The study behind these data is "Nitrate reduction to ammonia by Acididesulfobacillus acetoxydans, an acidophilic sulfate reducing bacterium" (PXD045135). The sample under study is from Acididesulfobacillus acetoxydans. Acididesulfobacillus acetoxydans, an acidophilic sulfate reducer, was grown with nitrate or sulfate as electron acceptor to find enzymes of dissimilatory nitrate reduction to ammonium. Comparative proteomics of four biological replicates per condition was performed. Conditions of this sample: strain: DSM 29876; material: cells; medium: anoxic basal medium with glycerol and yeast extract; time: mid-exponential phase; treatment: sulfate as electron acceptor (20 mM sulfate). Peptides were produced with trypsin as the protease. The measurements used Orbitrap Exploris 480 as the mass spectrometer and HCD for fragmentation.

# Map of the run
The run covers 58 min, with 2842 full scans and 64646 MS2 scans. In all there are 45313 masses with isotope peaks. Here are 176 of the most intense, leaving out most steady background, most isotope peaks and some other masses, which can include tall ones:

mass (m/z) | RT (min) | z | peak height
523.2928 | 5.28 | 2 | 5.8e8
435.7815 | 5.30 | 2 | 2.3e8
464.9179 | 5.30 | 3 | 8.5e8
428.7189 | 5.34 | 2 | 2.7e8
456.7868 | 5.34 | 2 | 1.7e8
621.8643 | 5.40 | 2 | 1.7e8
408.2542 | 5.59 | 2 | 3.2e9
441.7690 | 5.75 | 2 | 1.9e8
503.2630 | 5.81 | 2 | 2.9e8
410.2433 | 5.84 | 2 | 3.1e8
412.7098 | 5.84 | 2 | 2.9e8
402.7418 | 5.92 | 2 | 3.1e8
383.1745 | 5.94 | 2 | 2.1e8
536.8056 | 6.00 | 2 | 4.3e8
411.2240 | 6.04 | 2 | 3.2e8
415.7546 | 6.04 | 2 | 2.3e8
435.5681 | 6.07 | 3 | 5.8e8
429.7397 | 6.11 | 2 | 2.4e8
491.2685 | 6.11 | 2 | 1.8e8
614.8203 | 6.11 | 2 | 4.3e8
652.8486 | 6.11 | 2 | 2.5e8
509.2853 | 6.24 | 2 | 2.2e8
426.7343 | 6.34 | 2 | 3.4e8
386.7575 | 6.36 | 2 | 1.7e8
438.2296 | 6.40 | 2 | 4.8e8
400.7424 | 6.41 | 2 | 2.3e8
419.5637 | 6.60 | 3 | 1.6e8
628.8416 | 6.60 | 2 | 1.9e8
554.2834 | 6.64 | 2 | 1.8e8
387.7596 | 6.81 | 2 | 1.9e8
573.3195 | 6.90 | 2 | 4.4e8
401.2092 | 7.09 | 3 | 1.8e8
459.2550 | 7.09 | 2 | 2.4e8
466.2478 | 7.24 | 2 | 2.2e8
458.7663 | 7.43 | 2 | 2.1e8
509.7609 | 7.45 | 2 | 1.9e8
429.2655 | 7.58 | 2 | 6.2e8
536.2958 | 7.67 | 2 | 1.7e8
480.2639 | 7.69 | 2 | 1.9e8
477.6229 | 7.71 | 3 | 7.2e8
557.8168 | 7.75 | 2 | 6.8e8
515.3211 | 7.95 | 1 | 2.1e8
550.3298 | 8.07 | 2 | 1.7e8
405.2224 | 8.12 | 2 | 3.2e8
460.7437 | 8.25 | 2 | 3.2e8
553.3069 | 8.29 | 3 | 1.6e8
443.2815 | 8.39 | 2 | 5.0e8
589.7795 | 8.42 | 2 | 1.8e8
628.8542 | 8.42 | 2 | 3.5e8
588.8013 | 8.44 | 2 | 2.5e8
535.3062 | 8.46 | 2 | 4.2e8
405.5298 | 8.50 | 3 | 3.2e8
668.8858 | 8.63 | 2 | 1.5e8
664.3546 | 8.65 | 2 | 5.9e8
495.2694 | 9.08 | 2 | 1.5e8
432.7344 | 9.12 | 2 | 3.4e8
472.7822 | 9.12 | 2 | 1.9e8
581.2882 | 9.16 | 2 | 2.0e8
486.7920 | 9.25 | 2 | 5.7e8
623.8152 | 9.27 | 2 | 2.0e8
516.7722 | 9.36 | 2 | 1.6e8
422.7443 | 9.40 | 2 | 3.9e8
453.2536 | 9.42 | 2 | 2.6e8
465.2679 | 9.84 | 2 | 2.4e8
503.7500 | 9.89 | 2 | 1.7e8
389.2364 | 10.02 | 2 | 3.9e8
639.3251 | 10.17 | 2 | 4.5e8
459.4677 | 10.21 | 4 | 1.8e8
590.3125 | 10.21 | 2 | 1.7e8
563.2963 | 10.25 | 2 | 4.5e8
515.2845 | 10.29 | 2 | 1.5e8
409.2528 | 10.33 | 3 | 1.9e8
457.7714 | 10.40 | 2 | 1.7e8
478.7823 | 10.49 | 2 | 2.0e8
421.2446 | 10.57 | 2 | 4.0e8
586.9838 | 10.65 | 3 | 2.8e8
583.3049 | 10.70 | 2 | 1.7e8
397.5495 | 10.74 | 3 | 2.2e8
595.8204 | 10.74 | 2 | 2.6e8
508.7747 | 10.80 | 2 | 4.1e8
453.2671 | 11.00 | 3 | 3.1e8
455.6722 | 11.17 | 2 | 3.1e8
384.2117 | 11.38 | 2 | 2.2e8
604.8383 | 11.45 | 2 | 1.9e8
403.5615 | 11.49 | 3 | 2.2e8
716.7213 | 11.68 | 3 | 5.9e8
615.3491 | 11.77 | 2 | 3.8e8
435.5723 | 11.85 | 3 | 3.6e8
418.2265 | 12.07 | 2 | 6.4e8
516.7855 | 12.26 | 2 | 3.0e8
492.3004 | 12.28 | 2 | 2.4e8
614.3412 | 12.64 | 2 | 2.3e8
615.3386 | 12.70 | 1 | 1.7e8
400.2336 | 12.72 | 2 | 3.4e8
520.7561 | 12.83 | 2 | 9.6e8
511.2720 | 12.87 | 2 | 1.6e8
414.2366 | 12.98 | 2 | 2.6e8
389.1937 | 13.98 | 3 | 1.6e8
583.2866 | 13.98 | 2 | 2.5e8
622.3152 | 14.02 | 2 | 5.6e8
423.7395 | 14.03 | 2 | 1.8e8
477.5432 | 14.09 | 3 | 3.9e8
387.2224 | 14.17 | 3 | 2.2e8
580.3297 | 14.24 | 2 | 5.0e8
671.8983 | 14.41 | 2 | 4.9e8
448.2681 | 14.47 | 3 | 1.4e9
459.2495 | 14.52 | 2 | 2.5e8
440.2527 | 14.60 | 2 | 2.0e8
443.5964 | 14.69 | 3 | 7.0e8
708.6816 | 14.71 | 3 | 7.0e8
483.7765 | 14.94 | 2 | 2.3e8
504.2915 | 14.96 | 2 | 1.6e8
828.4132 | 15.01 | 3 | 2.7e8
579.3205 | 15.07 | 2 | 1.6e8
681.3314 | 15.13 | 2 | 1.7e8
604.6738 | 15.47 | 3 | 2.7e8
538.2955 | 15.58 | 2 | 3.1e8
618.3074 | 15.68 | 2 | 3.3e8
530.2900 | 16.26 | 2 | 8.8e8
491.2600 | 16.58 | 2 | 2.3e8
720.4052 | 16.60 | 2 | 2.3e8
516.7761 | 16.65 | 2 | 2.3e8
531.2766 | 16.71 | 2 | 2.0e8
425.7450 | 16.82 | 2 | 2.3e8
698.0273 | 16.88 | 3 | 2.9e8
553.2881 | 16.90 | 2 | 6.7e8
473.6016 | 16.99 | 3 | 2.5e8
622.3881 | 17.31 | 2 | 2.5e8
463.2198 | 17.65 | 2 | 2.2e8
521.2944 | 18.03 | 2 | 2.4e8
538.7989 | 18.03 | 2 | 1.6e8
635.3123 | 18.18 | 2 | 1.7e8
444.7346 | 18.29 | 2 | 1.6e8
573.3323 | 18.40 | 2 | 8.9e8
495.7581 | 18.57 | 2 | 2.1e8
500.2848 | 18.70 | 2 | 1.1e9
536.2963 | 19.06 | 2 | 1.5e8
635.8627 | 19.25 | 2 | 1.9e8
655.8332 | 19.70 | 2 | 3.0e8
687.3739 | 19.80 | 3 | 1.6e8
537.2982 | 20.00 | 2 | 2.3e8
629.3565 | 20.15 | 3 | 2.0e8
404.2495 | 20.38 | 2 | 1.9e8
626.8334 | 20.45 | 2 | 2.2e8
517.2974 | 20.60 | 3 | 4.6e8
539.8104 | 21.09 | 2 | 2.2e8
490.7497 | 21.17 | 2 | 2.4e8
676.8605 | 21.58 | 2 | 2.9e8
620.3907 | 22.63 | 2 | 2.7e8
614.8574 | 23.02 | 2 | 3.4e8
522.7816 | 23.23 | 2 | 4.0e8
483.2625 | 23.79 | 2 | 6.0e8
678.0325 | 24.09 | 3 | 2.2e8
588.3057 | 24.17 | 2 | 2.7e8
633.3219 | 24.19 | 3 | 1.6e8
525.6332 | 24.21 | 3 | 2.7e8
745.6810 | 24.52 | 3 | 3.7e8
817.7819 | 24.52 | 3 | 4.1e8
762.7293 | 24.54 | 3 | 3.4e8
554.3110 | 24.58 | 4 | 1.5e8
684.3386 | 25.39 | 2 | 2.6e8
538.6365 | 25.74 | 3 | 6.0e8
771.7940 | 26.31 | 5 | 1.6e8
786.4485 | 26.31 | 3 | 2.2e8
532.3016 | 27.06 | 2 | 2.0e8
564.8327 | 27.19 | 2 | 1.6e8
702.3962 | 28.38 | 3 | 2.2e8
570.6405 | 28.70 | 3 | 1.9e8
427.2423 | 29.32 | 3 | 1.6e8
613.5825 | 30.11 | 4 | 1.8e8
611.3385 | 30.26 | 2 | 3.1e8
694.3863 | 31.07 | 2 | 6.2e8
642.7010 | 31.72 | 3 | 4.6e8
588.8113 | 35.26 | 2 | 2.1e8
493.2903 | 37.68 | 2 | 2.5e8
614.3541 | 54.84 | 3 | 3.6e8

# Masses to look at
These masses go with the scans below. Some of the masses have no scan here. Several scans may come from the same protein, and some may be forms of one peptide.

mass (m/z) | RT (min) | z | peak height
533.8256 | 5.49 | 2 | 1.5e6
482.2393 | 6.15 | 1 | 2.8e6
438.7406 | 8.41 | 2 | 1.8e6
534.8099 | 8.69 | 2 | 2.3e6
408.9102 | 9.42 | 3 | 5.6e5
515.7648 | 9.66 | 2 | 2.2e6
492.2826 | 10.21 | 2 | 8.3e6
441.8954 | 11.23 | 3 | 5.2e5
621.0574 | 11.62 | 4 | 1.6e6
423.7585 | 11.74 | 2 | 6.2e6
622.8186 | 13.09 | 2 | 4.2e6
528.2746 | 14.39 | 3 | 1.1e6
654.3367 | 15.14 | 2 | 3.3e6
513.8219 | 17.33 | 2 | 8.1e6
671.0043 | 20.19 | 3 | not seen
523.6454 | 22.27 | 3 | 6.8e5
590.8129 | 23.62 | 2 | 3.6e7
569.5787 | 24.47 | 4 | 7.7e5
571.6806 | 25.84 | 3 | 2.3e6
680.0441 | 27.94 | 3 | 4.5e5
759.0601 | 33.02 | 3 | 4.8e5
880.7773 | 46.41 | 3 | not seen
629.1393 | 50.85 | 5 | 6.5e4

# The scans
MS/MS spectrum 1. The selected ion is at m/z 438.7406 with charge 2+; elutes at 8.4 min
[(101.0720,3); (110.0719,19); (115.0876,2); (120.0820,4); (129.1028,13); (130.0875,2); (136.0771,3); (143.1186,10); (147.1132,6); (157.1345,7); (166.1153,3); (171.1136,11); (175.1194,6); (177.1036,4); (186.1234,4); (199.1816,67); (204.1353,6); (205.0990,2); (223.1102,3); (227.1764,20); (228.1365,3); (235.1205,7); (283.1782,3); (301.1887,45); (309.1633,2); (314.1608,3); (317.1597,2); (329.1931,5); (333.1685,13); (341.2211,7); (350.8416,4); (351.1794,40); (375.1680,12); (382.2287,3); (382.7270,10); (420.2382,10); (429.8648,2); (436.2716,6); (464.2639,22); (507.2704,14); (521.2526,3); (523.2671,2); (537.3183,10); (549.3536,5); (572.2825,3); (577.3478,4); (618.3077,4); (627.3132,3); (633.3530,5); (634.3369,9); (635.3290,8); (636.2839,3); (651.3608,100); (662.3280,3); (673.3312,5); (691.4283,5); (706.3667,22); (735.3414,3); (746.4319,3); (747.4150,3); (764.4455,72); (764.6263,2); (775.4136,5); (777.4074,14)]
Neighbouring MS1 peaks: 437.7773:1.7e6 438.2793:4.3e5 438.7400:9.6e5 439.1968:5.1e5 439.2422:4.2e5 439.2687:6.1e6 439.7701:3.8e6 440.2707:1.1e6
Matches:
1) VAAQGFQR (high)
Peak labels: {"101.07": "imm. Q", "120.08": "imm. F", "143.12": "a2+", "171.11": "b2+", "175.12": "y1+", "507.27": "y4+", "618.31": "y5-NH3+", "635.33": "y5+", "706.37": "y6+", "777.41": "y7+"}
Likely interfering peptide: ILNVHPGK, 2+, precursor 439.27. Ions: y1+ 147.11, y2+ 204.14, b2+ 227.18, y3+ 301.19, b3+ 341.22, y5+ 537.32, b5+ 577.35, y6+ 651.36, y7+ 764.45

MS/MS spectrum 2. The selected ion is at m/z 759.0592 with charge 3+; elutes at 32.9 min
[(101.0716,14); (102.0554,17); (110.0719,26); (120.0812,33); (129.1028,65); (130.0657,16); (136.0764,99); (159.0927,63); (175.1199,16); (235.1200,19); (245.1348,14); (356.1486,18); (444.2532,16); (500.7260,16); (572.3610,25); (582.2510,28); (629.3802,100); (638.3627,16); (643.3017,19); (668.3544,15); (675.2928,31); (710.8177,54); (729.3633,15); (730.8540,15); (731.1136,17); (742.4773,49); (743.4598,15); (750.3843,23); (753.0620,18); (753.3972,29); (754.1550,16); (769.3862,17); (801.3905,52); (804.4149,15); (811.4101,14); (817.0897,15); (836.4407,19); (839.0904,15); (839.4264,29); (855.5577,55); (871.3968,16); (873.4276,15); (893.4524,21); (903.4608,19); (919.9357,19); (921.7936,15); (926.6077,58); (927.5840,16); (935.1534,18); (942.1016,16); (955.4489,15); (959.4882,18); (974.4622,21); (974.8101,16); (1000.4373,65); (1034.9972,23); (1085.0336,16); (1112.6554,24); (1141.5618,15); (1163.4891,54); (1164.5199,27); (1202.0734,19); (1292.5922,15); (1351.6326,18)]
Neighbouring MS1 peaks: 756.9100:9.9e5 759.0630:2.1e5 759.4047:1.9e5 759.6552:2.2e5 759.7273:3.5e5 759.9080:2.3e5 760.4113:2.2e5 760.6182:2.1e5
Matches:
1) RPGGGMSPMEYWALLGKTAPR (very high)
Peak labels: {"102.06": "imm. E", "136.08": "imm. Y", "159.09": "imm. W", "175.12": "y1+", "444.25": "y4+", "500.73": "b10++", "572.36": "y5+", "582.25": "b11++", "629.38": "y6+", "638.36": "y11++", "643.30": "b7+", "675.29": "b12++", "710.82": "b13++", "753.06": "parent-H2O+++", "753.40": "parent-NH3+++", "855.56": "y8+", "871.40": "b9+", "974.46": "y18-NH3++", "1000.44": "b10+", "1112.66": "y10+", "1163.49": "b11+"}

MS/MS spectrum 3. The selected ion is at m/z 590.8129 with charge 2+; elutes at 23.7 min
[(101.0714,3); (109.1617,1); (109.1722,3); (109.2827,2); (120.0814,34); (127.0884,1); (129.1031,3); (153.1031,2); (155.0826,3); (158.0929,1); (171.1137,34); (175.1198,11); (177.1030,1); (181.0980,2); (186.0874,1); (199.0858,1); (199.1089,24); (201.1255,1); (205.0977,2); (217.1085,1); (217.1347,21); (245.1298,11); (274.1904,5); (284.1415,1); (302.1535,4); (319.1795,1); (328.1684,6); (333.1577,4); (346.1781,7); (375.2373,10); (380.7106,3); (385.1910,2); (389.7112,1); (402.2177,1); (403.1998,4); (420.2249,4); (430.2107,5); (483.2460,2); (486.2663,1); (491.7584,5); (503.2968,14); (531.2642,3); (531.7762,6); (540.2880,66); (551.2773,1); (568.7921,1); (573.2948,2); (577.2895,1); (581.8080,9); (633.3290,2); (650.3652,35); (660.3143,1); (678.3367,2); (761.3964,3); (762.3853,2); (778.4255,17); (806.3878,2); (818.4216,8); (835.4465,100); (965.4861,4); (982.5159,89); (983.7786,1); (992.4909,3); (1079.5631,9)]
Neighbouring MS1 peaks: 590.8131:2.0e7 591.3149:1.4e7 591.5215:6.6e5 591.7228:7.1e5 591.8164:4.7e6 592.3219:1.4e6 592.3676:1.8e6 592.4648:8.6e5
Matches:
1) TPFGQFQTVR (very high)
Peak labels: {"101.07": "imm. Q", "120.08": "imm. F", "158.09": "y1-NH3+", "171.11": "a2+", "175.12": "y1+", "177.10": "int(FG-CO)", "181.10": "b2-H2O+", "186.09": "int(GQ)", "199.11": "b2+", "201.13": "int(TV)", "205.10": "int(FG)", "217.13": "int(PF-CO)", "245.13": "int(PF)", "274.19": "y2+", "302.15": "int(PFG)", "328.17": "b3-H2O+", "333.16": "int(FGQ)", "346.18": "b3+", "375.24": "y3+", "380.71": "y6-H2O++", "385.19": "b4-H2O+", "403.20": "b4+", "430.21": "int(PFGQ)", "483.25": "y8-NH3++", "486.27": "y4-NH3+", "491.76": "y8++", "503.30": "y4+", "531.26": "b5+", "531.78": "y9-NH3++", "540.29": "y9++", "581.81": "parent-H2O++", "650.37": "y5+", "660.31": "b6-H2O+", "761.40": "y6-NH3+", "778.43": "y6+", "806.39": "b7+", "818.42": "y7-NH3+", "835.45": "y7+", "965.49": "y8-NH3+", "982.52": "y8+", "1079.56": "y9+"}

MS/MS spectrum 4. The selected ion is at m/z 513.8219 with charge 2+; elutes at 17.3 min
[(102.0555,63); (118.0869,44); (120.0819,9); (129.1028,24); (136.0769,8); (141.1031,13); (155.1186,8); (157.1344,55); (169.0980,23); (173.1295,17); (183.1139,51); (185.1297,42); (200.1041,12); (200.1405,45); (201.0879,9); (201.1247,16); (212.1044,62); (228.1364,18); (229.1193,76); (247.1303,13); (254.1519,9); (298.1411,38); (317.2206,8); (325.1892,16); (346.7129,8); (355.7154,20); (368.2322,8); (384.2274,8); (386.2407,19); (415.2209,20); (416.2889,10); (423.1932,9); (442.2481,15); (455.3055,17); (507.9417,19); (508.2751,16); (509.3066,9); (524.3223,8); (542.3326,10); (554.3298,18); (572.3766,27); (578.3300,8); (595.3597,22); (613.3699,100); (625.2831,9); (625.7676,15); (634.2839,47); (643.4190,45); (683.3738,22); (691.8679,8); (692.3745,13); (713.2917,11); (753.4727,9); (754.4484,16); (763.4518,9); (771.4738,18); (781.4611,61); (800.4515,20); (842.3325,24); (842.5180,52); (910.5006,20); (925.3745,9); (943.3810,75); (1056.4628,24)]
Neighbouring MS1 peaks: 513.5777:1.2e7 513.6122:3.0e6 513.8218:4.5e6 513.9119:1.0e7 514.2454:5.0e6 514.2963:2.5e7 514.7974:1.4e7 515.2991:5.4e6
Matches:
1) ALAQAGVVGIK (very high)
Peak labels: {"129.10": "y1-H2O+", "157.13": "a2+", "185.13": "b2+", "317.22": "y3+", "384.23": "b4+", "386.24": "y8++", "416.29": "y4+", "572.38": "y6+", "643.42": "y7+", "754.45": "y8-NH3+", "771.47": "y8+", "842.52": "y9+"}

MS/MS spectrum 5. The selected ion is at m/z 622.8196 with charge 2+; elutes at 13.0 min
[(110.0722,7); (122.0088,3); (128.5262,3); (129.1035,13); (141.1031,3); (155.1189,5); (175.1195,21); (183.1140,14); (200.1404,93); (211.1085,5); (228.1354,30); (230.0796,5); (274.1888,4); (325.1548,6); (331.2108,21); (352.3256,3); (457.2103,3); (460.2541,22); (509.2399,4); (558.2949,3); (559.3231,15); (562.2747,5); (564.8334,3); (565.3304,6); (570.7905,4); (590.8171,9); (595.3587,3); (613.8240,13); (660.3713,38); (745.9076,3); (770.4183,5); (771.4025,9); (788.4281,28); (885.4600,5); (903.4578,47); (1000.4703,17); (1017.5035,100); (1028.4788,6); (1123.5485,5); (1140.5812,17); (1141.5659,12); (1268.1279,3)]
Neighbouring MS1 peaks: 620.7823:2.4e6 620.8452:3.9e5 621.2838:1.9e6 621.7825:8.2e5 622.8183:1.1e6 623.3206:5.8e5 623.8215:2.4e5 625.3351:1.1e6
Matches:
1) NLNDQTVEGVR (very high)
Peak labels: {"175.12": "y1+", "200.14": "a2+", "211.11": "b2-NH3+", "228.14": "b2+", "230.08": "int(ND)", "274.19": "y2+", "325.15": "b3-NH3+", "331.21": "y3+", "457.21": "b4+", "460.25": "y4+", "559.32": "y5+", "660.37": "y6+", "770.42": "y7-H2O+", "771.40": "y7-NH3+", "788.43": "y7+", "903.46": "y8+", "1000.47": "y9-NH3+", "1017.50": "y9+"}

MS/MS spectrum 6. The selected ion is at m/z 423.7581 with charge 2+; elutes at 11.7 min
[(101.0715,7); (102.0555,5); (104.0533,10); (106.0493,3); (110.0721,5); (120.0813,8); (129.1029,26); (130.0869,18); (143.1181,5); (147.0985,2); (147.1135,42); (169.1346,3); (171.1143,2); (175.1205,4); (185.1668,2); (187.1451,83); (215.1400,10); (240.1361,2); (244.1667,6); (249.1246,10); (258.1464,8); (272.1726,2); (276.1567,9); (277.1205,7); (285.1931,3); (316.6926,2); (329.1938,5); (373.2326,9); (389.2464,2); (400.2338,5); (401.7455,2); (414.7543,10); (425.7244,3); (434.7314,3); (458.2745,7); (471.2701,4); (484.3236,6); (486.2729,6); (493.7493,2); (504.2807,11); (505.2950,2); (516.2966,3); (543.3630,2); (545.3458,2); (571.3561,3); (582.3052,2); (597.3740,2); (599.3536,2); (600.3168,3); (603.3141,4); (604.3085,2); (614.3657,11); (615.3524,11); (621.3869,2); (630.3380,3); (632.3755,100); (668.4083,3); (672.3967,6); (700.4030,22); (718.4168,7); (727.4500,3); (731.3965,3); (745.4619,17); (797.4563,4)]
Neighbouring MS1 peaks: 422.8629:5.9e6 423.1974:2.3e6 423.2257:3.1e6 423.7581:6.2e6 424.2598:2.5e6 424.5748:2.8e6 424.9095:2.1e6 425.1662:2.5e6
Matches:
1) TLRSLEK (moderate)
2) TLSRLEK (very low)
The order of two neighbouring residues is in doubt.
Peak labels (first sequence): {"102.06": "imm. E", "129.10": "y1-H2O+", "130.09": "y1-NH3+", "147.11": "y1+", "187.15": "a2+", "215.14": "b2+", "258.15": "y2-H2O+", "276.16": "y2+", "316.69": "y5++", "373.23": "y6++", "414.75": "parent-H2O++", "458.27": "b4+", "486.27": "int(RSLE)", "543.36": "a5+", "571.36": "b5+", "614.37": "y5-H2O+", "615.35": "y5-NH3+", "632.38": "y5+", "700.40": "b6+", "727.45": "y6-H2O+", "745.46": "y6+"}
Likely interfering peptide: VLREVAEAAGPR, 3+, precursor 423.24. Ions: y1+ 175.12, y2+ 272.17, y3+ 329.19, y4+ 400.23, y5+ 471.27, b5+ 597.37, y6+ 600.32, b6+ 668.41, b7+ 797.46

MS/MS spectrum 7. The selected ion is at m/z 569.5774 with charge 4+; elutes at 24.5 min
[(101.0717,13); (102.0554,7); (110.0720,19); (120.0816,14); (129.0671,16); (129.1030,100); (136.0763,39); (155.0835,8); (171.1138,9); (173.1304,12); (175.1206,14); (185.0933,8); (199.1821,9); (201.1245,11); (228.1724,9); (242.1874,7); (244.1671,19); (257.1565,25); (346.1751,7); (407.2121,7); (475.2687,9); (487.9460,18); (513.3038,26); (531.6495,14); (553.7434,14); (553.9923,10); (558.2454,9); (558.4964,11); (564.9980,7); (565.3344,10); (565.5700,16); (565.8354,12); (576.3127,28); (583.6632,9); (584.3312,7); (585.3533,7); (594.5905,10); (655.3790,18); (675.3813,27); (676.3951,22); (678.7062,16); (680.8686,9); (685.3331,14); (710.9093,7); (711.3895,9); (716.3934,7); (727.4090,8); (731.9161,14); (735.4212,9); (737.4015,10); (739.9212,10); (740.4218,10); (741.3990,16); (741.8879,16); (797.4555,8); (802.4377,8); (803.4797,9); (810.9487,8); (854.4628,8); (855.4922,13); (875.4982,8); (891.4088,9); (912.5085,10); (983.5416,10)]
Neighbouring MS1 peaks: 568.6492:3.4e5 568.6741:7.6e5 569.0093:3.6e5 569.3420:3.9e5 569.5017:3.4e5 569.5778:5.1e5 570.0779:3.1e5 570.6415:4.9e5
Matches:
1) AGADIVKFQSFKAGSLAAPTAPK (high)
Peak labels: {"101.07": "a2+", "120.08": "imm. F", "129.07": "b2+", "129.10": "y1-H2O+", "244.17": "y2+", "257.16": "y5++", "513.30": "y5+", "583.66": "y17+++", "584.33": "y6+", "655.38": "b7+", "716.39": "y21+++", "735.42": "y22+++", "737.40": "y15++", "802.44": "b8+", "810.95": "b16++", "855.49": "y9+", "912.51": "y10+", "983.54": "y11+"}

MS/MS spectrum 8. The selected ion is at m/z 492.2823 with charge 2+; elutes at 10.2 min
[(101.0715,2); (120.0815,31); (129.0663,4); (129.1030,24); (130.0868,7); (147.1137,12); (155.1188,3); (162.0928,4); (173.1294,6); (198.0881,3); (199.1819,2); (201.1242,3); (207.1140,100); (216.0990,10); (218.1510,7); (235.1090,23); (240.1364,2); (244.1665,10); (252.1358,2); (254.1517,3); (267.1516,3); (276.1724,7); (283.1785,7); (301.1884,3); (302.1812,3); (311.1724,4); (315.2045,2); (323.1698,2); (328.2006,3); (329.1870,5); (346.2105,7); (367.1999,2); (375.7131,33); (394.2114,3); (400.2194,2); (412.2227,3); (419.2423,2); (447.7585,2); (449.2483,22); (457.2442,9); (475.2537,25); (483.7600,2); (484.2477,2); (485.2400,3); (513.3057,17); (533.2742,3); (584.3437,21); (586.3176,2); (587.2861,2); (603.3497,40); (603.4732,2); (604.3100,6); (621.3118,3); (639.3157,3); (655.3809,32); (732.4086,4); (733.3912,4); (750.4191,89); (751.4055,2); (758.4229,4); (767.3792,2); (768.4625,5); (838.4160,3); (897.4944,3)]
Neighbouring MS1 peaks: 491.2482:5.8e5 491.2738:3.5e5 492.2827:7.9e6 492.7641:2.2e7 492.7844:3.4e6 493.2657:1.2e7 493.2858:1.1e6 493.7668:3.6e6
Relative to scan 7, this peptide measures about 1291.73 Da lighter. Shared peaks include that scan's b2+, y2+, y5+ and y6+.
Matches:
1) AGSLAAPTAPK (very high)
Peak labels: {"101.07": "a2+", "129.07": "b2+", "129.10": "y1-H2O+", "130.09": "y1-NH3+", "147.11": "y1+", "198.09": "b3-H2O+", "216.10": "b3+", "240.14": "int(AAP)", "244.17": "y2+", "301.19": "a4+", "311.17": "b4-H2O+", "315.20": "y3+", "329.19": "b4+", "367.20": "int(PTAP)", "400.22": "b5+", "419.24": "y9-H2O++", "447.76": "y10-H2O++", "513.31": "y5+", "584.34": "y6+", "655.38": "y7+", "768.46": "y8+"}
Likely interfering peptide: SFFKEQAK, 2+, precursor 492.76. Ions: y2+ 218.15, b2+ 235.11, y3+ 346.21, y4+ 475.25, y5+ 603.35, b5+ 639.32, y6+ 750.42, b6+ 767.38, b7+ 838.42

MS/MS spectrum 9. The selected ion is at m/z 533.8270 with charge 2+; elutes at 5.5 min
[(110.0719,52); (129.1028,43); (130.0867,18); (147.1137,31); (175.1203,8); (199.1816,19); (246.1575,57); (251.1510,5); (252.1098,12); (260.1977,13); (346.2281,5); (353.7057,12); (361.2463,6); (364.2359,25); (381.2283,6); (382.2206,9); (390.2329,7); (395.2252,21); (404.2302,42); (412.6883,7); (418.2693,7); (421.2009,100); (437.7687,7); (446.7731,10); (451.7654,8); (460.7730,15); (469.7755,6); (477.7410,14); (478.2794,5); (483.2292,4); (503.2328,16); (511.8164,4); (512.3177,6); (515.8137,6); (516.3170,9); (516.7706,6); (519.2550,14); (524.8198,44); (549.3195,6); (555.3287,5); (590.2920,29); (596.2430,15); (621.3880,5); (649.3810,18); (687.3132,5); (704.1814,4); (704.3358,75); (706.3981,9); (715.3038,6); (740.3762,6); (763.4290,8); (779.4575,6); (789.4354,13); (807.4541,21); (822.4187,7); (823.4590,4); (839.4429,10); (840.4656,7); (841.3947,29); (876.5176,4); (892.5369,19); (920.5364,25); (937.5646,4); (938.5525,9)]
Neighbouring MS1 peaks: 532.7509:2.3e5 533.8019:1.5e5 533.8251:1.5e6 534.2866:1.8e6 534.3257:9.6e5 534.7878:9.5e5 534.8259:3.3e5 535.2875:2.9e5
Matches:
1) LIREHGTLK (very high)
Peak labels: {"110.07": "imm. H", "129.10": "y1-H2O+", "130.09": "y1-NH3+", "147.11": "y1+", "199.18": "a2+", "260.20": "y2+", "353.71": "b6++", "361.25": "y3+", "395.23": "b7-H2O++", "404.23": "b7++", "418.27": "y4+", "451.77": "b8-H2O++", "460.77": "b8++", "512.32": "b4+", "524.82": "parent-H2O++", "555.33": "y5+", "621.39": "a5+", "649.38": "b5+", "706.40": "b6+", "779.46": "a7+", "789.44": "b7-H2O+", "807.45": "b7+", "840.47": "y7+", "892.54": "a8+", "920.54": "b8+"}
Likely interfering peptide: LLHNAASDAR, 2+, precursor 534.29. Ions: y1+ 175.12, y2+ 246.16, b3+ 364.24, b4+ 478.28, y5+ 519.26, b5+ 549.32, y6+ 590.29, y7+ 704.34, b8+ 822.42, y8+ 841.39

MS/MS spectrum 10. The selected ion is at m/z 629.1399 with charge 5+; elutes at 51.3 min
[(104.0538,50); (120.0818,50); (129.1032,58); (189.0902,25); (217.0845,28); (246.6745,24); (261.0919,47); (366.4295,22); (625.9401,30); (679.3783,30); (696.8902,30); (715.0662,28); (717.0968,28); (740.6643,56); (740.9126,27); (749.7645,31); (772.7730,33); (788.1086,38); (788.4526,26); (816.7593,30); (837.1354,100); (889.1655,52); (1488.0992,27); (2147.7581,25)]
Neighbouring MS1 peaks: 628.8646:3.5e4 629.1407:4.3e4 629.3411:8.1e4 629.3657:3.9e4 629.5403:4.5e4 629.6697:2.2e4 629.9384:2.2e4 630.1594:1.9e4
Matches: none found

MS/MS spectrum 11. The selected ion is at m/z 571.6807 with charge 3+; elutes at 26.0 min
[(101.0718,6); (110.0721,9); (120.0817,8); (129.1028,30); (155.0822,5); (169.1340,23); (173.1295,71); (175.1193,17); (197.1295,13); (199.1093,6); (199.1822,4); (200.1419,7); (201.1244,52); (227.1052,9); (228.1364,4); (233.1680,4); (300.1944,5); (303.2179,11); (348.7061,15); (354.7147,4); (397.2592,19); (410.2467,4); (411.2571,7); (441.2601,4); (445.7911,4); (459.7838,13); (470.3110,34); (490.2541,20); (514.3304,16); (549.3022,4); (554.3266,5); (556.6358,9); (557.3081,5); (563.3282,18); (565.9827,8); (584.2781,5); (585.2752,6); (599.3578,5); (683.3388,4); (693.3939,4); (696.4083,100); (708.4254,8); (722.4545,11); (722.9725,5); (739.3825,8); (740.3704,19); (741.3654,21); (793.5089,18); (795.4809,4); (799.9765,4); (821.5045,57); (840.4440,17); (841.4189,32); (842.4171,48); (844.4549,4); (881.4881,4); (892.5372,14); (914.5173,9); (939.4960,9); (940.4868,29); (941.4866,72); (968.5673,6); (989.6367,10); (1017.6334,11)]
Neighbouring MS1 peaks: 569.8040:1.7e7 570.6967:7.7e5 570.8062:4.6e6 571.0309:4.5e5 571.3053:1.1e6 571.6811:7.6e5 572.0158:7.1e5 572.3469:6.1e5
Matches:
1) VGQRLPGLPVPEPVVR (very high)
Peak labels: {"101.07": "imm. Q", "129.10": "a2+", "175.12": "y1+", "348.71": "y6++", "354.71": "b7++", "411.26": "b8++", "441.26": "b4+", "459.78": "b9++", "470.31": "y4+", "599.36": "y5+", "696.41": "y6+", "708.43": "b7+", "793.51": "a8+", "795.48": "y7+", "821.50": "b8+", "892.54": "y8+", "989.64": "a10+", "1017.63": "b10+"}

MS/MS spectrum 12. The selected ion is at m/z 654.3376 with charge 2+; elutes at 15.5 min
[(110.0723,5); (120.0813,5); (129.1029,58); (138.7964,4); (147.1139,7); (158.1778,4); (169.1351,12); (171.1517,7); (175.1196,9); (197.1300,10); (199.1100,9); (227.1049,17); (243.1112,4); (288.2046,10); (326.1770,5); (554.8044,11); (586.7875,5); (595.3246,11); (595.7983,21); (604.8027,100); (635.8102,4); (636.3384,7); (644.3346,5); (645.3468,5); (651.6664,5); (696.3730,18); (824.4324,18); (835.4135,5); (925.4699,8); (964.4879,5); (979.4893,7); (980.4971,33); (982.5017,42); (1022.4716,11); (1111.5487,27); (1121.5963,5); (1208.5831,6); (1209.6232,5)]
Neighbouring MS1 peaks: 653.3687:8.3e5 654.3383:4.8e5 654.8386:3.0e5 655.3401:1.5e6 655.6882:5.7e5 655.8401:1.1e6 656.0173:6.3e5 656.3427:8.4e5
Matches:
1) VPEGTQTSSVFR (very high)
Peak labels: {"120.08": "imm. F", "169.14": "a2+", "175.12": "y1+", "197.13": "b2+", "199.11": "int(PE-CO)", "227.10": "int(PE)", "326.18": "b3+", "595.32": "y5+", "595.80": "y11-H2O++", "604.80": "y11++", "696.37": "y6+", "824.43": "y7+", "964.49": "y9-H2O+", "982.50": "y9+", "1111.55": "y10+"}

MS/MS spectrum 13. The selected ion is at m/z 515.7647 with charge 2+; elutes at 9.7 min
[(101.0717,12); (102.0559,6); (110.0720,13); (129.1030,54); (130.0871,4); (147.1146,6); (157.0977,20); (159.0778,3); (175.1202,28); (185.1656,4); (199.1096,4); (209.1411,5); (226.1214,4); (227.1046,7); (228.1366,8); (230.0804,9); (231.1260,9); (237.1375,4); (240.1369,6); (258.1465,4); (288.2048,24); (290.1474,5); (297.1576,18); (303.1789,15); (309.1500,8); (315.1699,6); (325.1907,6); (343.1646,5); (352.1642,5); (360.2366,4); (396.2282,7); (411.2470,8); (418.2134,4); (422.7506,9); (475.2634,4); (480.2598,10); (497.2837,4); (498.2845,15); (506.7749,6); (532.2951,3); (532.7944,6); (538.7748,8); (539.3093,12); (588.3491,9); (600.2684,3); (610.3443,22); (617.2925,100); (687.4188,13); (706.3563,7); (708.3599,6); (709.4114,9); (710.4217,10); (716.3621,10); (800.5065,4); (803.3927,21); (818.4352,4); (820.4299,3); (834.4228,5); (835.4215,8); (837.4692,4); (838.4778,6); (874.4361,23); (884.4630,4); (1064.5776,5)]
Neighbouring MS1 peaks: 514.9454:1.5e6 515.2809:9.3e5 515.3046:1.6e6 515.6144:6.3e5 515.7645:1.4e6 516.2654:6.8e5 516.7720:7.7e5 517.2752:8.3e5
Matches:
1) GVASVPTEDR (very high)
Peak labels: {"102.06": "imm. E", "129.10": "a2+", "157.10": "b2+", "159.08": "int(AS)", "175.12": "y1+", "199.11": "int(PT)", "228.14": "b3+", "240.14": "int(VAS-H2O)", "258.15": "int(VAS)", "290.15": "y2+", "297.16": "b4-H2O+", "309.15": "y5++", "315.17": "b4+", "396.23": "b5-H2O+", "600.27": "y5-NH3+", "617.29": "y5+", "716.36": "y6+", "803.39": "y7+", "874.44": "y8+"}
Likely interfering peptide: KHVDPEQVAQHVR, 3+, precursor 514.95. Ions: y3+ 411.25, b4+ 480.26, y4+ 539.31, y5+ 610.34, b6+ 706.36, y6+ 709.41, y7+ 837.47

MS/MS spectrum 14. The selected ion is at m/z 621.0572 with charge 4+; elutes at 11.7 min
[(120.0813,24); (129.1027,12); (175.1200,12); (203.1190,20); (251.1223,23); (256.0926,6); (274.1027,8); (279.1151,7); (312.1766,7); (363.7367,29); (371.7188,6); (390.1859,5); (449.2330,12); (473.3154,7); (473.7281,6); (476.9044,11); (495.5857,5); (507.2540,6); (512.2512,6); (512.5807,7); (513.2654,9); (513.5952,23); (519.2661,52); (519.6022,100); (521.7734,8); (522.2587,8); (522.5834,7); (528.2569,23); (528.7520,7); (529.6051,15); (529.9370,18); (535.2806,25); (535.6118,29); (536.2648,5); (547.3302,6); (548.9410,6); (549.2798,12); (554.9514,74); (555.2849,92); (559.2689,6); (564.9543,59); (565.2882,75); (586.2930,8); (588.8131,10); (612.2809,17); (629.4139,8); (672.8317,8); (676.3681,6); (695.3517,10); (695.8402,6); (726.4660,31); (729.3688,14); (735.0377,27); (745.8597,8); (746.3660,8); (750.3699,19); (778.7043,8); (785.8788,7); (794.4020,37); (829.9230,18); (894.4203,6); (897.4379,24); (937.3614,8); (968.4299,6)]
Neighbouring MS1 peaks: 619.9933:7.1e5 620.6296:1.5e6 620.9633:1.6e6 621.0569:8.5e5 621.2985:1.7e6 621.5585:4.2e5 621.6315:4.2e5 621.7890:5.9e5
Matches:
1) FMSNTNKAPTFAENGEPGKERR (high)
Peak labels: {"120.08": "imm. F", "175.12": "y1+", "251.12": "a2+", "279.12": "b2+", "371.72": "y6++", "513.27": "y9-NH3++", "521.77": "y9++", "529.94": "y14+++", "586.29": "y10++", "695.35": "y12++", "735.04": "y20+++", "778.70": "y21+++", "785.88": "y14-NH3++", "794.40": "y14++", "829.92": "y15++", "894.42": "b8+"}

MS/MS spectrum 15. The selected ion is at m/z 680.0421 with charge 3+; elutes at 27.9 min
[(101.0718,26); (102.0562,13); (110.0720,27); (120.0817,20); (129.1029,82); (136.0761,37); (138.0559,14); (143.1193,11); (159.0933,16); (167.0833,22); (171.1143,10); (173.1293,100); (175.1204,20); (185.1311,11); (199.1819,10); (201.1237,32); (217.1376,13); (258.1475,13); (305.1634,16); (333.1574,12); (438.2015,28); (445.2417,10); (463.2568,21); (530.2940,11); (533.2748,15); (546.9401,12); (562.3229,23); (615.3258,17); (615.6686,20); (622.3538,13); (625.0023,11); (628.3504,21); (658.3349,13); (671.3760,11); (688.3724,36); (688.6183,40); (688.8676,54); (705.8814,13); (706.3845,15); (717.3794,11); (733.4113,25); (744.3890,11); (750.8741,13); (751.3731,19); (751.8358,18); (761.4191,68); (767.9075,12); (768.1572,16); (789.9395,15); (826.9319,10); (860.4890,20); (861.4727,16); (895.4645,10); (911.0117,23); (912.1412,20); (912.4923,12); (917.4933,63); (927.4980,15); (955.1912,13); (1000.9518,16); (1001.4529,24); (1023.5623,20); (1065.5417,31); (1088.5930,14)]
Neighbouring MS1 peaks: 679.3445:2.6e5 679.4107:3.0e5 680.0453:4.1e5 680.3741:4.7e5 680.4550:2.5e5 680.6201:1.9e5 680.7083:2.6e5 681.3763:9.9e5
Matches:
1) LKAWEPPQDLVAQVSTQK (high)
Peak labels: {"101.07": "imm. Q", "102.06": "imm. E", "129.10": "y1-H2O+", "159.09": "imm. W", "258.15": "y2-NH3+", "445.24": "y4-H2O+", "463.26": "y4+", "533.27": "b9++", "562.32": "y5+", "628.35": "b5+", "705.88": "y13++", "706.38": "y13++ iso1", "744.39": "y7-NH3+", "761.42": "y7+", "860.49": "y8+", "1065.54": "b9+", "1088.59": "y10+"}

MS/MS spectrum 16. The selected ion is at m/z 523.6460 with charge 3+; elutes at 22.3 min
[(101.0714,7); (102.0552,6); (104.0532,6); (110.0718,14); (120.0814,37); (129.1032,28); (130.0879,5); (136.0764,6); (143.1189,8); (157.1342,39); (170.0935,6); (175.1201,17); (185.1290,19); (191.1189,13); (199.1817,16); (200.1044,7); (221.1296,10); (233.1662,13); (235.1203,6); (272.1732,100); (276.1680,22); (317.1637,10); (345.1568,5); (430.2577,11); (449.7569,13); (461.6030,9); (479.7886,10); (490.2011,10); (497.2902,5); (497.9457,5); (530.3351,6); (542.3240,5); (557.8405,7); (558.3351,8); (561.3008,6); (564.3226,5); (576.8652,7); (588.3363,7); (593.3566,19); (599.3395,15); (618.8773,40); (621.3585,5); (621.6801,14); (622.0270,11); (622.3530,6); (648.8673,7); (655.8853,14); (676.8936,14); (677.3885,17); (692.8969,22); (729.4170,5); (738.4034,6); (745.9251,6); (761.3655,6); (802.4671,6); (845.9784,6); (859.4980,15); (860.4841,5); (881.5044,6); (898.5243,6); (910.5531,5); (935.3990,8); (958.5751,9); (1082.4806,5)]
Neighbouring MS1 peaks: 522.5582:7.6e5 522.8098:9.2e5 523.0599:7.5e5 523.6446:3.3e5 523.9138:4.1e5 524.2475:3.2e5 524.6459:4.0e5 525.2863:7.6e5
Compared with scan 4, this peptide measures about 542.29 Da heavier. The peaks in common include scan 4's b2+. Shifted by that mass: scan 4's y3+ to 859.50 (y8+ here), y4+ to 958.58 (y9+ here).
Matches:
1) ALAQAGVVGIKGLDTR (very high)
Peak labels: {"101.07": "imm. Q", "157.13": "a2+", "175.12": "y1+", "185.13": "b2+", "276.17": "y2+", "430.26": "y8++", "479.79": "y9++", "557.84": "y11++", "561.30": "y5+", "593.36": "y12++", "648.87": "y13-NH3++", "692.90": "y14++", "802.47": "y7+", "859.50": "y8+", "958.58": "y9+"}

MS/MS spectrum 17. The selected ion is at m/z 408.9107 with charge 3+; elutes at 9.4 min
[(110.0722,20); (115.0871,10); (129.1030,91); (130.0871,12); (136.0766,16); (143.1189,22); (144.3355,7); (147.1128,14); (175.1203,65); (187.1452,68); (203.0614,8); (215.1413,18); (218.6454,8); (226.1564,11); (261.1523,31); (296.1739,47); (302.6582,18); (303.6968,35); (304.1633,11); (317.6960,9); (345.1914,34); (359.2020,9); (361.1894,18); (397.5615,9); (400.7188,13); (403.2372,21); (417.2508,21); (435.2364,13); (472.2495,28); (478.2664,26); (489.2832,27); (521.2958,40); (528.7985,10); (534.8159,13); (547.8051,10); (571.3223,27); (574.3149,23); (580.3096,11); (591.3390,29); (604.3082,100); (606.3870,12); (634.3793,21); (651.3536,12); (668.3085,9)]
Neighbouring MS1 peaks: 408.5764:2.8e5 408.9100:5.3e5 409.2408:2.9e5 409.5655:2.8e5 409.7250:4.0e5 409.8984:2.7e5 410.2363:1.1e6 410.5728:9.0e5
Matches:
1) LRGHGIPYRR (high)
Peak labels: {"110.07": "imm. H", "136.08": "imm. Y", "175.12": "y1+", "261.15": "b5++", "296.17": "y4++", "317.70": "b6++", "403.24": "parent-NH3+++", "478.27": "y8++", "521.30": "b5+", "547.81": "y9-NH3++", "574.31": "y4-NH3+", "591.34": "y4+", "606.39": "a6+", "634.38": "b6+"}

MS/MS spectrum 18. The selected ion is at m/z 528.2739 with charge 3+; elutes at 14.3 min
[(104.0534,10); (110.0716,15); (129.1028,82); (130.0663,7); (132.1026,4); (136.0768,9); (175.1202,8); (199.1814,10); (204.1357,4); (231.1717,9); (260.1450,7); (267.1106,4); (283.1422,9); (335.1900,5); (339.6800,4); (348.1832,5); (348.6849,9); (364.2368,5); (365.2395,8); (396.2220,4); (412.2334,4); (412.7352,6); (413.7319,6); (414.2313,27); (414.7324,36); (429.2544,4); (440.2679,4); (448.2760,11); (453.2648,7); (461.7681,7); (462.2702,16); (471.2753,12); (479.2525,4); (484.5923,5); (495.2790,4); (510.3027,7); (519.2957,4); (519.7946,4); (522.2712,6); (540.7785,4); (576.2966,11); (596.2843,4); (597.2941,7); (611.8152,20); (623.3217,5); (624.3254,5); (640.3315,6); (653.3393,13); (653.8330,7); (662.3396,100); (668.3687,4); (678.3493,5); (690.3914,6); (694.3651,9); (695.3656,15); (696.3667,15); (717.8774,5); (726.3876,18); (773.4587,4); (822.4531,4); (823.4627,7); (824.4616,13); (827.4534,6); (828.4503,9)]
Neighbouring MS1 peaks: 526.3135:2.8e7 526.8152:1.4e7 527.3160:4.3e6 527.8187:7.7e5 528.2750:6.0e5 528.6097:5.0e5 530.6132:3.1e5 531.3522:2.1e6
Matches:
1) MKTAAQYEESLRR (very high)
Peak labels: {"104.05": "imm. M", "136.08": "imm. Y", "175.12": "y1+", "260.15": "b2+", "484.59": "y12+++", "522.27": "parent-H2O+++", "540.78": "y8++", "576.30": "y9++", "611.82": "y10++", "653.34": "y11-H2O++", "653.83": "y11-NH3++", "662.34": "y11++", "717.88": "y12-NH3++", "726.39": "y12++"}

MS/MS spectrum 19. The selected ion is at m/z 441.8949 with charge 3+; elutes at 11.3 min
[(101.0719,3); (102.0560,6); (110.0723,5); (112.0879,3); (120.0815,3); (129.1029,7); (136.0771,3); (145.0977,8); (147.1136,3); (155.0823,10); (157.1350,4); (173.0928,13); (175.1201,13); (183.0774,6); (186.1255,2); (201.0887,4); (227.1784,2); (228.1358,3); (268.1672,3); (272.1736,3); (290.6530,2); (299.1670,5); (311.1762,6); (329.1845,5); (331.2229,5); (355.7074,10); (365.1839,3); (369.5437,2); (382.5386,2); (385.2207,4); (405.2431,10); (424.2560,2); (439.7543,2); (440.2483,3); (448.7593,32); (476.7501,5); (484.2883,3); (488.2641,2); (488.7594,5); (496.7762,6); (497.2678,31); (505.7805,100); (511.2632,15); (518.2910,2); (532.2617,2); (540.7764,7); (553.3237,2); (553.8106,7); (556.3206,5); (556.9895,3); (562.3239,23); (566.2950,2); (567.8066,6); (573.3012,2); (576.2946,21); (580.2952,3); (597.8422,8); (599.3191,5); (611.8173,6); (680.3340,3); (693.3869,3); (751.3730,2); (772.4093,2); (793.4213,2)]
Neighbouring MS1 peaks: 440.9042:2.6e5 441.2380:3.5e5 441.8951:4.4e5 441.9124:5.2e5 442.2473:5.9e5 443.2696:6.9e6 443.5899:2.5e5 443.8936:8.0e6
Relative to scan 18, the neutral mass is about 259.14 Da lighter. The peaks in common include scan 18's y1+, y8++, y9++ and y10++.
Matches:
1) TAAQYEESLRR (very high)
Peak labels: {"101.07": "imm. Q", "102.06": "imm. E", "112.09": "imm. R-NH3", "136.08": "imm. Y", "145.10": "a2+", "155.08": "b2-H2O+", "173.09": "b2+", "175.12": "y1+", "331.22": "y2+", "476.75": "y7++", "532.26": "y8-NH3++", "540.78": "y8++", "576.29": "y9++", "611.82": "y10++", "772.41": "y6-NH3+"}

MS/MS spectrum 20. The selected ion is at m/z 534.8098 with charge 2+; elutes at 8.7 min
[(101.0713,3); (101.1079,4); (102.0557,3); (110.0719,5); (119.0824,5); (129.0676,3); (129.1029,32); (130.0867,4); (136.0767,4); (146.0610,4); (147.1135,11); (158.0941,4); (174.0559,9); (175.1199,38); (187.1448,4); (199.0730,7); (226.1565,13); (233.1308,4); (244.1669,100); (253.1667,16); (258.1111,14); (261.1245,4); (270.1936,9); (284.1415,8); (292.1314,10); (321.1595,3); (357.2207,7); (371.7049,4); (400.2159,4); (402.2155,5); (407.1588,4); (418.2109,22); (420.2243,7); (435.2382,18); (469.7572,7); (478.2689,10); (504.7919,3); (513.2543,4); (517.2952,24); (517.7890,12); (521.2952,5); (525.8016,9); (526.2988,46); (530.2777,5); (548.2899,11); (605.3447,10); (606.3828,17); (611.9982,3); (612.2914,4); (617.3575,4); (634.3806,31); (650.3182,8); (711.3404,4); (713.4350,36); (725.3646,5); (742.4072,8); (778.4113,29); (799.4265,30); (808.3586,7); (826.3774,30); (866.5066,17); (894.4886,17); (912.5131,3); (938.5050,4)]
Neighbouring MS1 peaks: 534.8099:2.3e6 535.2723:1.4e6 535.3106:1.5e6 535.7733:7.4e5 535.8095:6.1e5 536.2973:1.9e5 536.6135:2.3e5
Relative to scan 17, the neutral mass is about 156.11 Da lighter. Shared peaks include scan 17's b5+, b6+ and y1+. Moved by the same mass, divided by the ion's charge: that scan's y4+ to 435.24 (y3+ here), y8++ to 400.22 (y7++ here).
Matches:
1) LRGHGIPYR (very high)
Peak labels: {"110.07": "imm. H", "136.08": "imm. Y", "158.09": "y1-NH3+", "175.12": "y1+", "233.13": "int(PY-CO)", "253.17": "b2-NH3+", "261.12": "int(PY)", "270.19": "b2+", "321.16": "y2-NH3+", "357.22": "b7-H2O++", "371.70": "y6++", "400.22": "y7++", "418.21": "y3-NH3+", "435.24": "y3+", "469.76": "y8-NH3++", "478.27": "y8++", "521.30": "b5+", "525.80": "parent-H2O++", "526.30": "parent-NH3++", "605.34": "y5+", "606.38": "a6+", "617.36": "b6-NH3+", "634.38": "b6+", "742.41": "y6+", "799.43": "y7+", "866.51": "a8+", "894.49": "b8+", "938.51": "y8-NH3+"}

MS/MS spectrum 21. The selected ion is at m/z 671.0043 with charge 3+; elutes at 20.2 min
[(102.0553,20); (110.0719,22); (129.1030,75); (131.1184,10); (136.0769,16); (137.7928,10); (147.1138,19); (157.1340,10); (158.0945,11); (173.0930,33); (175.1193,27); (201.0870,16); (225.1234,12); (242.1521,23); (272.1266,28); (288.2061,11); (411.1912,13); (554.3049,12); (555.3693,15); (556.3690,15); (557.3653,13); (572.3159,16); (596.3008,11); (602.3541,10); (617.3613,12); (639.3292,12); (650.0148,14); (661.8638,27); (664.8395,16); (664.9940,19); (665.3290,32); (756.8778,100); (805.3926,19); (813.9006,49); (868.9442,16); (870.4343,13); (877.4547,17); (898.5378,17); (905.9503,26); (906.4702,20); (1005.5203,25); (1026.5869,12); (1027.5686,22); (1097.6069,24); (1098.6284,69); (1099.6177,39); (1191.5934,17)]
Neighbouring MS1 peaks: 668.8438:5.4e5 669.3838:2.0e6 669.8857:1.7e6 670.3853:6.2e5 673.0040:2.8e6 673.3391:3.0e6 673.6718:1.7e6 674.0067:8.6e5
Matches:
1) EAALNPSHWQMEKNLSR (very high)
Peak labels: {"102.06": "a1+", "110.07": "imm. H", "158.09": "y1-NH3+", "173.09": "a2+", "175.12": "y1+", "201.09": "b2+", "272.13": "b3+", "596.30": "b6+", "617.36": "y5+", "664.84": "y10++", "664.99": "parent-H2O+++", "665.33": "parent-NH3+++", "756.88": "y12++", "805.39": "y13-NH3++", "813.90": "y13++", "870.43": "y14++", "877.45": "y7+", "905.95": "y15++", "1005.52": "y8+", "1191.59": "y9+"}

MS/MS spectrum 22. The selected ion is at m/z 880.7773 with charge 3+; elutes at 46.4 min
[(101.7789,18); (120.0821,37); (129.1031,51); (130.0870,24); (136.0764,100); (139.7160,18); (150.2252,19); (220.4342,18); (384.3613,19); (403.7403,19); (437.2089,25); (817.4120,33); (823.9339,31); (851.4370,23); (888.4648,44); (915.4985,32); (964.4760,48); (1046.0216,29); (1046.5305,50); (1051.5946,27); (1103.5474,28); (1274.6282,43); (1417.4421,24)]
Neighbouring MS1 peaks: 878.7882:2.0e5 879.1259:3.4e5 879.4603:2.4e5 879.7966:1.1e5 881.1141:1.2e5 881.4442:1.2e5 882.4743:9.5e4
Matches:
1) TTYALAEDPLYQDLMTATSHLTGK (high)
Peak labels: {"129.10": "y1-H2O+", "130.09": "y1-NH3+", "136.08": "imm. Y", "437.21": "b4+", "888.46": "y16++", "915.50": "y9+", "1046.02": "y19++", "1046.53": "y10+"}

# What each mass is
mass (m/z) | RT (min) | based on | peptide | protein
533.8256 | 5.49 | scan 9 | LIREHGTLK | carA
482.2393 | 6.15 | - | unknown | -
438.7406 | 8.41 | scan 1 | VAAQGFQR | Cyanophycin synthetase (A0A8S0XAI5)
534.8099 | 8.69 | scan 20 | LRGHGIPYR | dnaJ
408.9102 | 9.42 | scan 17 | LRGHGIPYRR | dnaJ
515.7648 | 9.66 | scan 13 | GVASVPTEDR | 4-hydroxybutyryl-CoA dehydratase/vinylacetyl-CoA-Delta-isomerase (A0A8S0WVH0)
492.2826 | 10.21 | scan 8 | AGSLAAPTAPK | Antifreeze-like/N-acetylneuraminic acid synthase C-terminal (A0A8S0WRA5)
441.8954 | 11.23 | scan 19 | TAAQYEESLRR | 4-hydroxybutyryl-CoA dehydratase/vinylacetyl-CoA-Delta-isomerase (A0A8S0WVH0)
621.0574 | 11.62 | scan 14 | FMSNTNKAPTFAENGEPGKERR | obg
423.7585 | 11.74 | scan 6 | TLRSLEK (uncertain) | Transcriptional regulator PadR-like family (A0A8S0XUR5), if the peptide is right
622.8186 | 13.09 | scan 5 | NLNDQTVEGVR | carA
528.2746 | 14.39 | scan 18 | MKTAAQYEESLRR | 4-hydroxybutyryl-CoA dehydratase/vinylacetyl-CoA-Delta-isomerase (A0A8S0WVH0)
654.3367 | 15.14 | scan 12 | VPEGTQTSSVFR | dnaJ
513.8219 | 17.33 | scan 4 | ALAQAGVVGIK | carA
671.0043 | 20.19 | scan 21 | EAALNPSHWQMEKNLSR | carA
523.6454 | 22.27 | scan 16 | ALAQAGVVGIKGLDTR | carA
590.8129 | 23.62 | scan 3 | TPFGQFQTVR | dnaJ
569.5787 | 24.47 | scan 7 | AGADIVKFQSFKAGSLAAPTAPK | Antifreeze-like/N-acetylneuraminic acid synthase C-terminal (A0A8S0WRA5)
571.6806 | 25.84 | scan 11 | VGQRLPGLPVPEPVVR | obg
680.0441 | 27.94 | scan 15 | LKAWEPPQDLVAQVSTQK | carA
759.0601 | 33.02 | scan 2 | RPGGGMSPMEYWALLGKTAPR | Antifreeze-like/N-acetylneuraminic acid synthase C-terminal (A0A8S0WRA5)
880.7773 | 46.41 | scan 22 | TTYALAEDPLYQDLMTATSHLTGK | 4-hydroxybutyryl-CoA dehydratase/vinylacetyl-CoA-Delta-isomerase (A0A8S0WVH0)
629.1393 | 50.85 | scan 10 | unknown | -

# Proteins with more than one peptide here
- Scans 2, 7 and 8: 3 peptides of Antifreeze-like/N-acetylneuraminic acid synthase C-terminal (DEACI_2064, A0A8S0WRA5). These scans cover residues 33-55 and 391-411 of its 426 residues.
- Scans 3, 12, 17 and 20: 4 peptides of Chaperone protein DnaJ (dnaJ, A0A8S0X2P3). These scans cover residues 175-184 and 296-317 of its 375 residues.
- Scans 4, 5, 9, 15, 16 and 21: 6 peptides of Carbamoyl phosphate synthase small chain (carA, A0A8S0W703). These scans cover residues 82-114, 119-127, 145-162 and 469-479 of its 521 residues.
- Scans 11 and 14: 2 peptides of GTPase Obg (obg, A0A8S0X2Q7). These scans cover residues 129-150 and 324-339 of its 425 residues.
- Scans 13, 18, 19 and 22: 4 peptides of 4-hydroxybutyryl-CoA dehydratase/vinylacetyl-CoA-Delta-isomerase (DEACI_0207, A0A8S0WVH0). These scans cover residues 1-13, 43-66 and 414-423 of its 482 residues.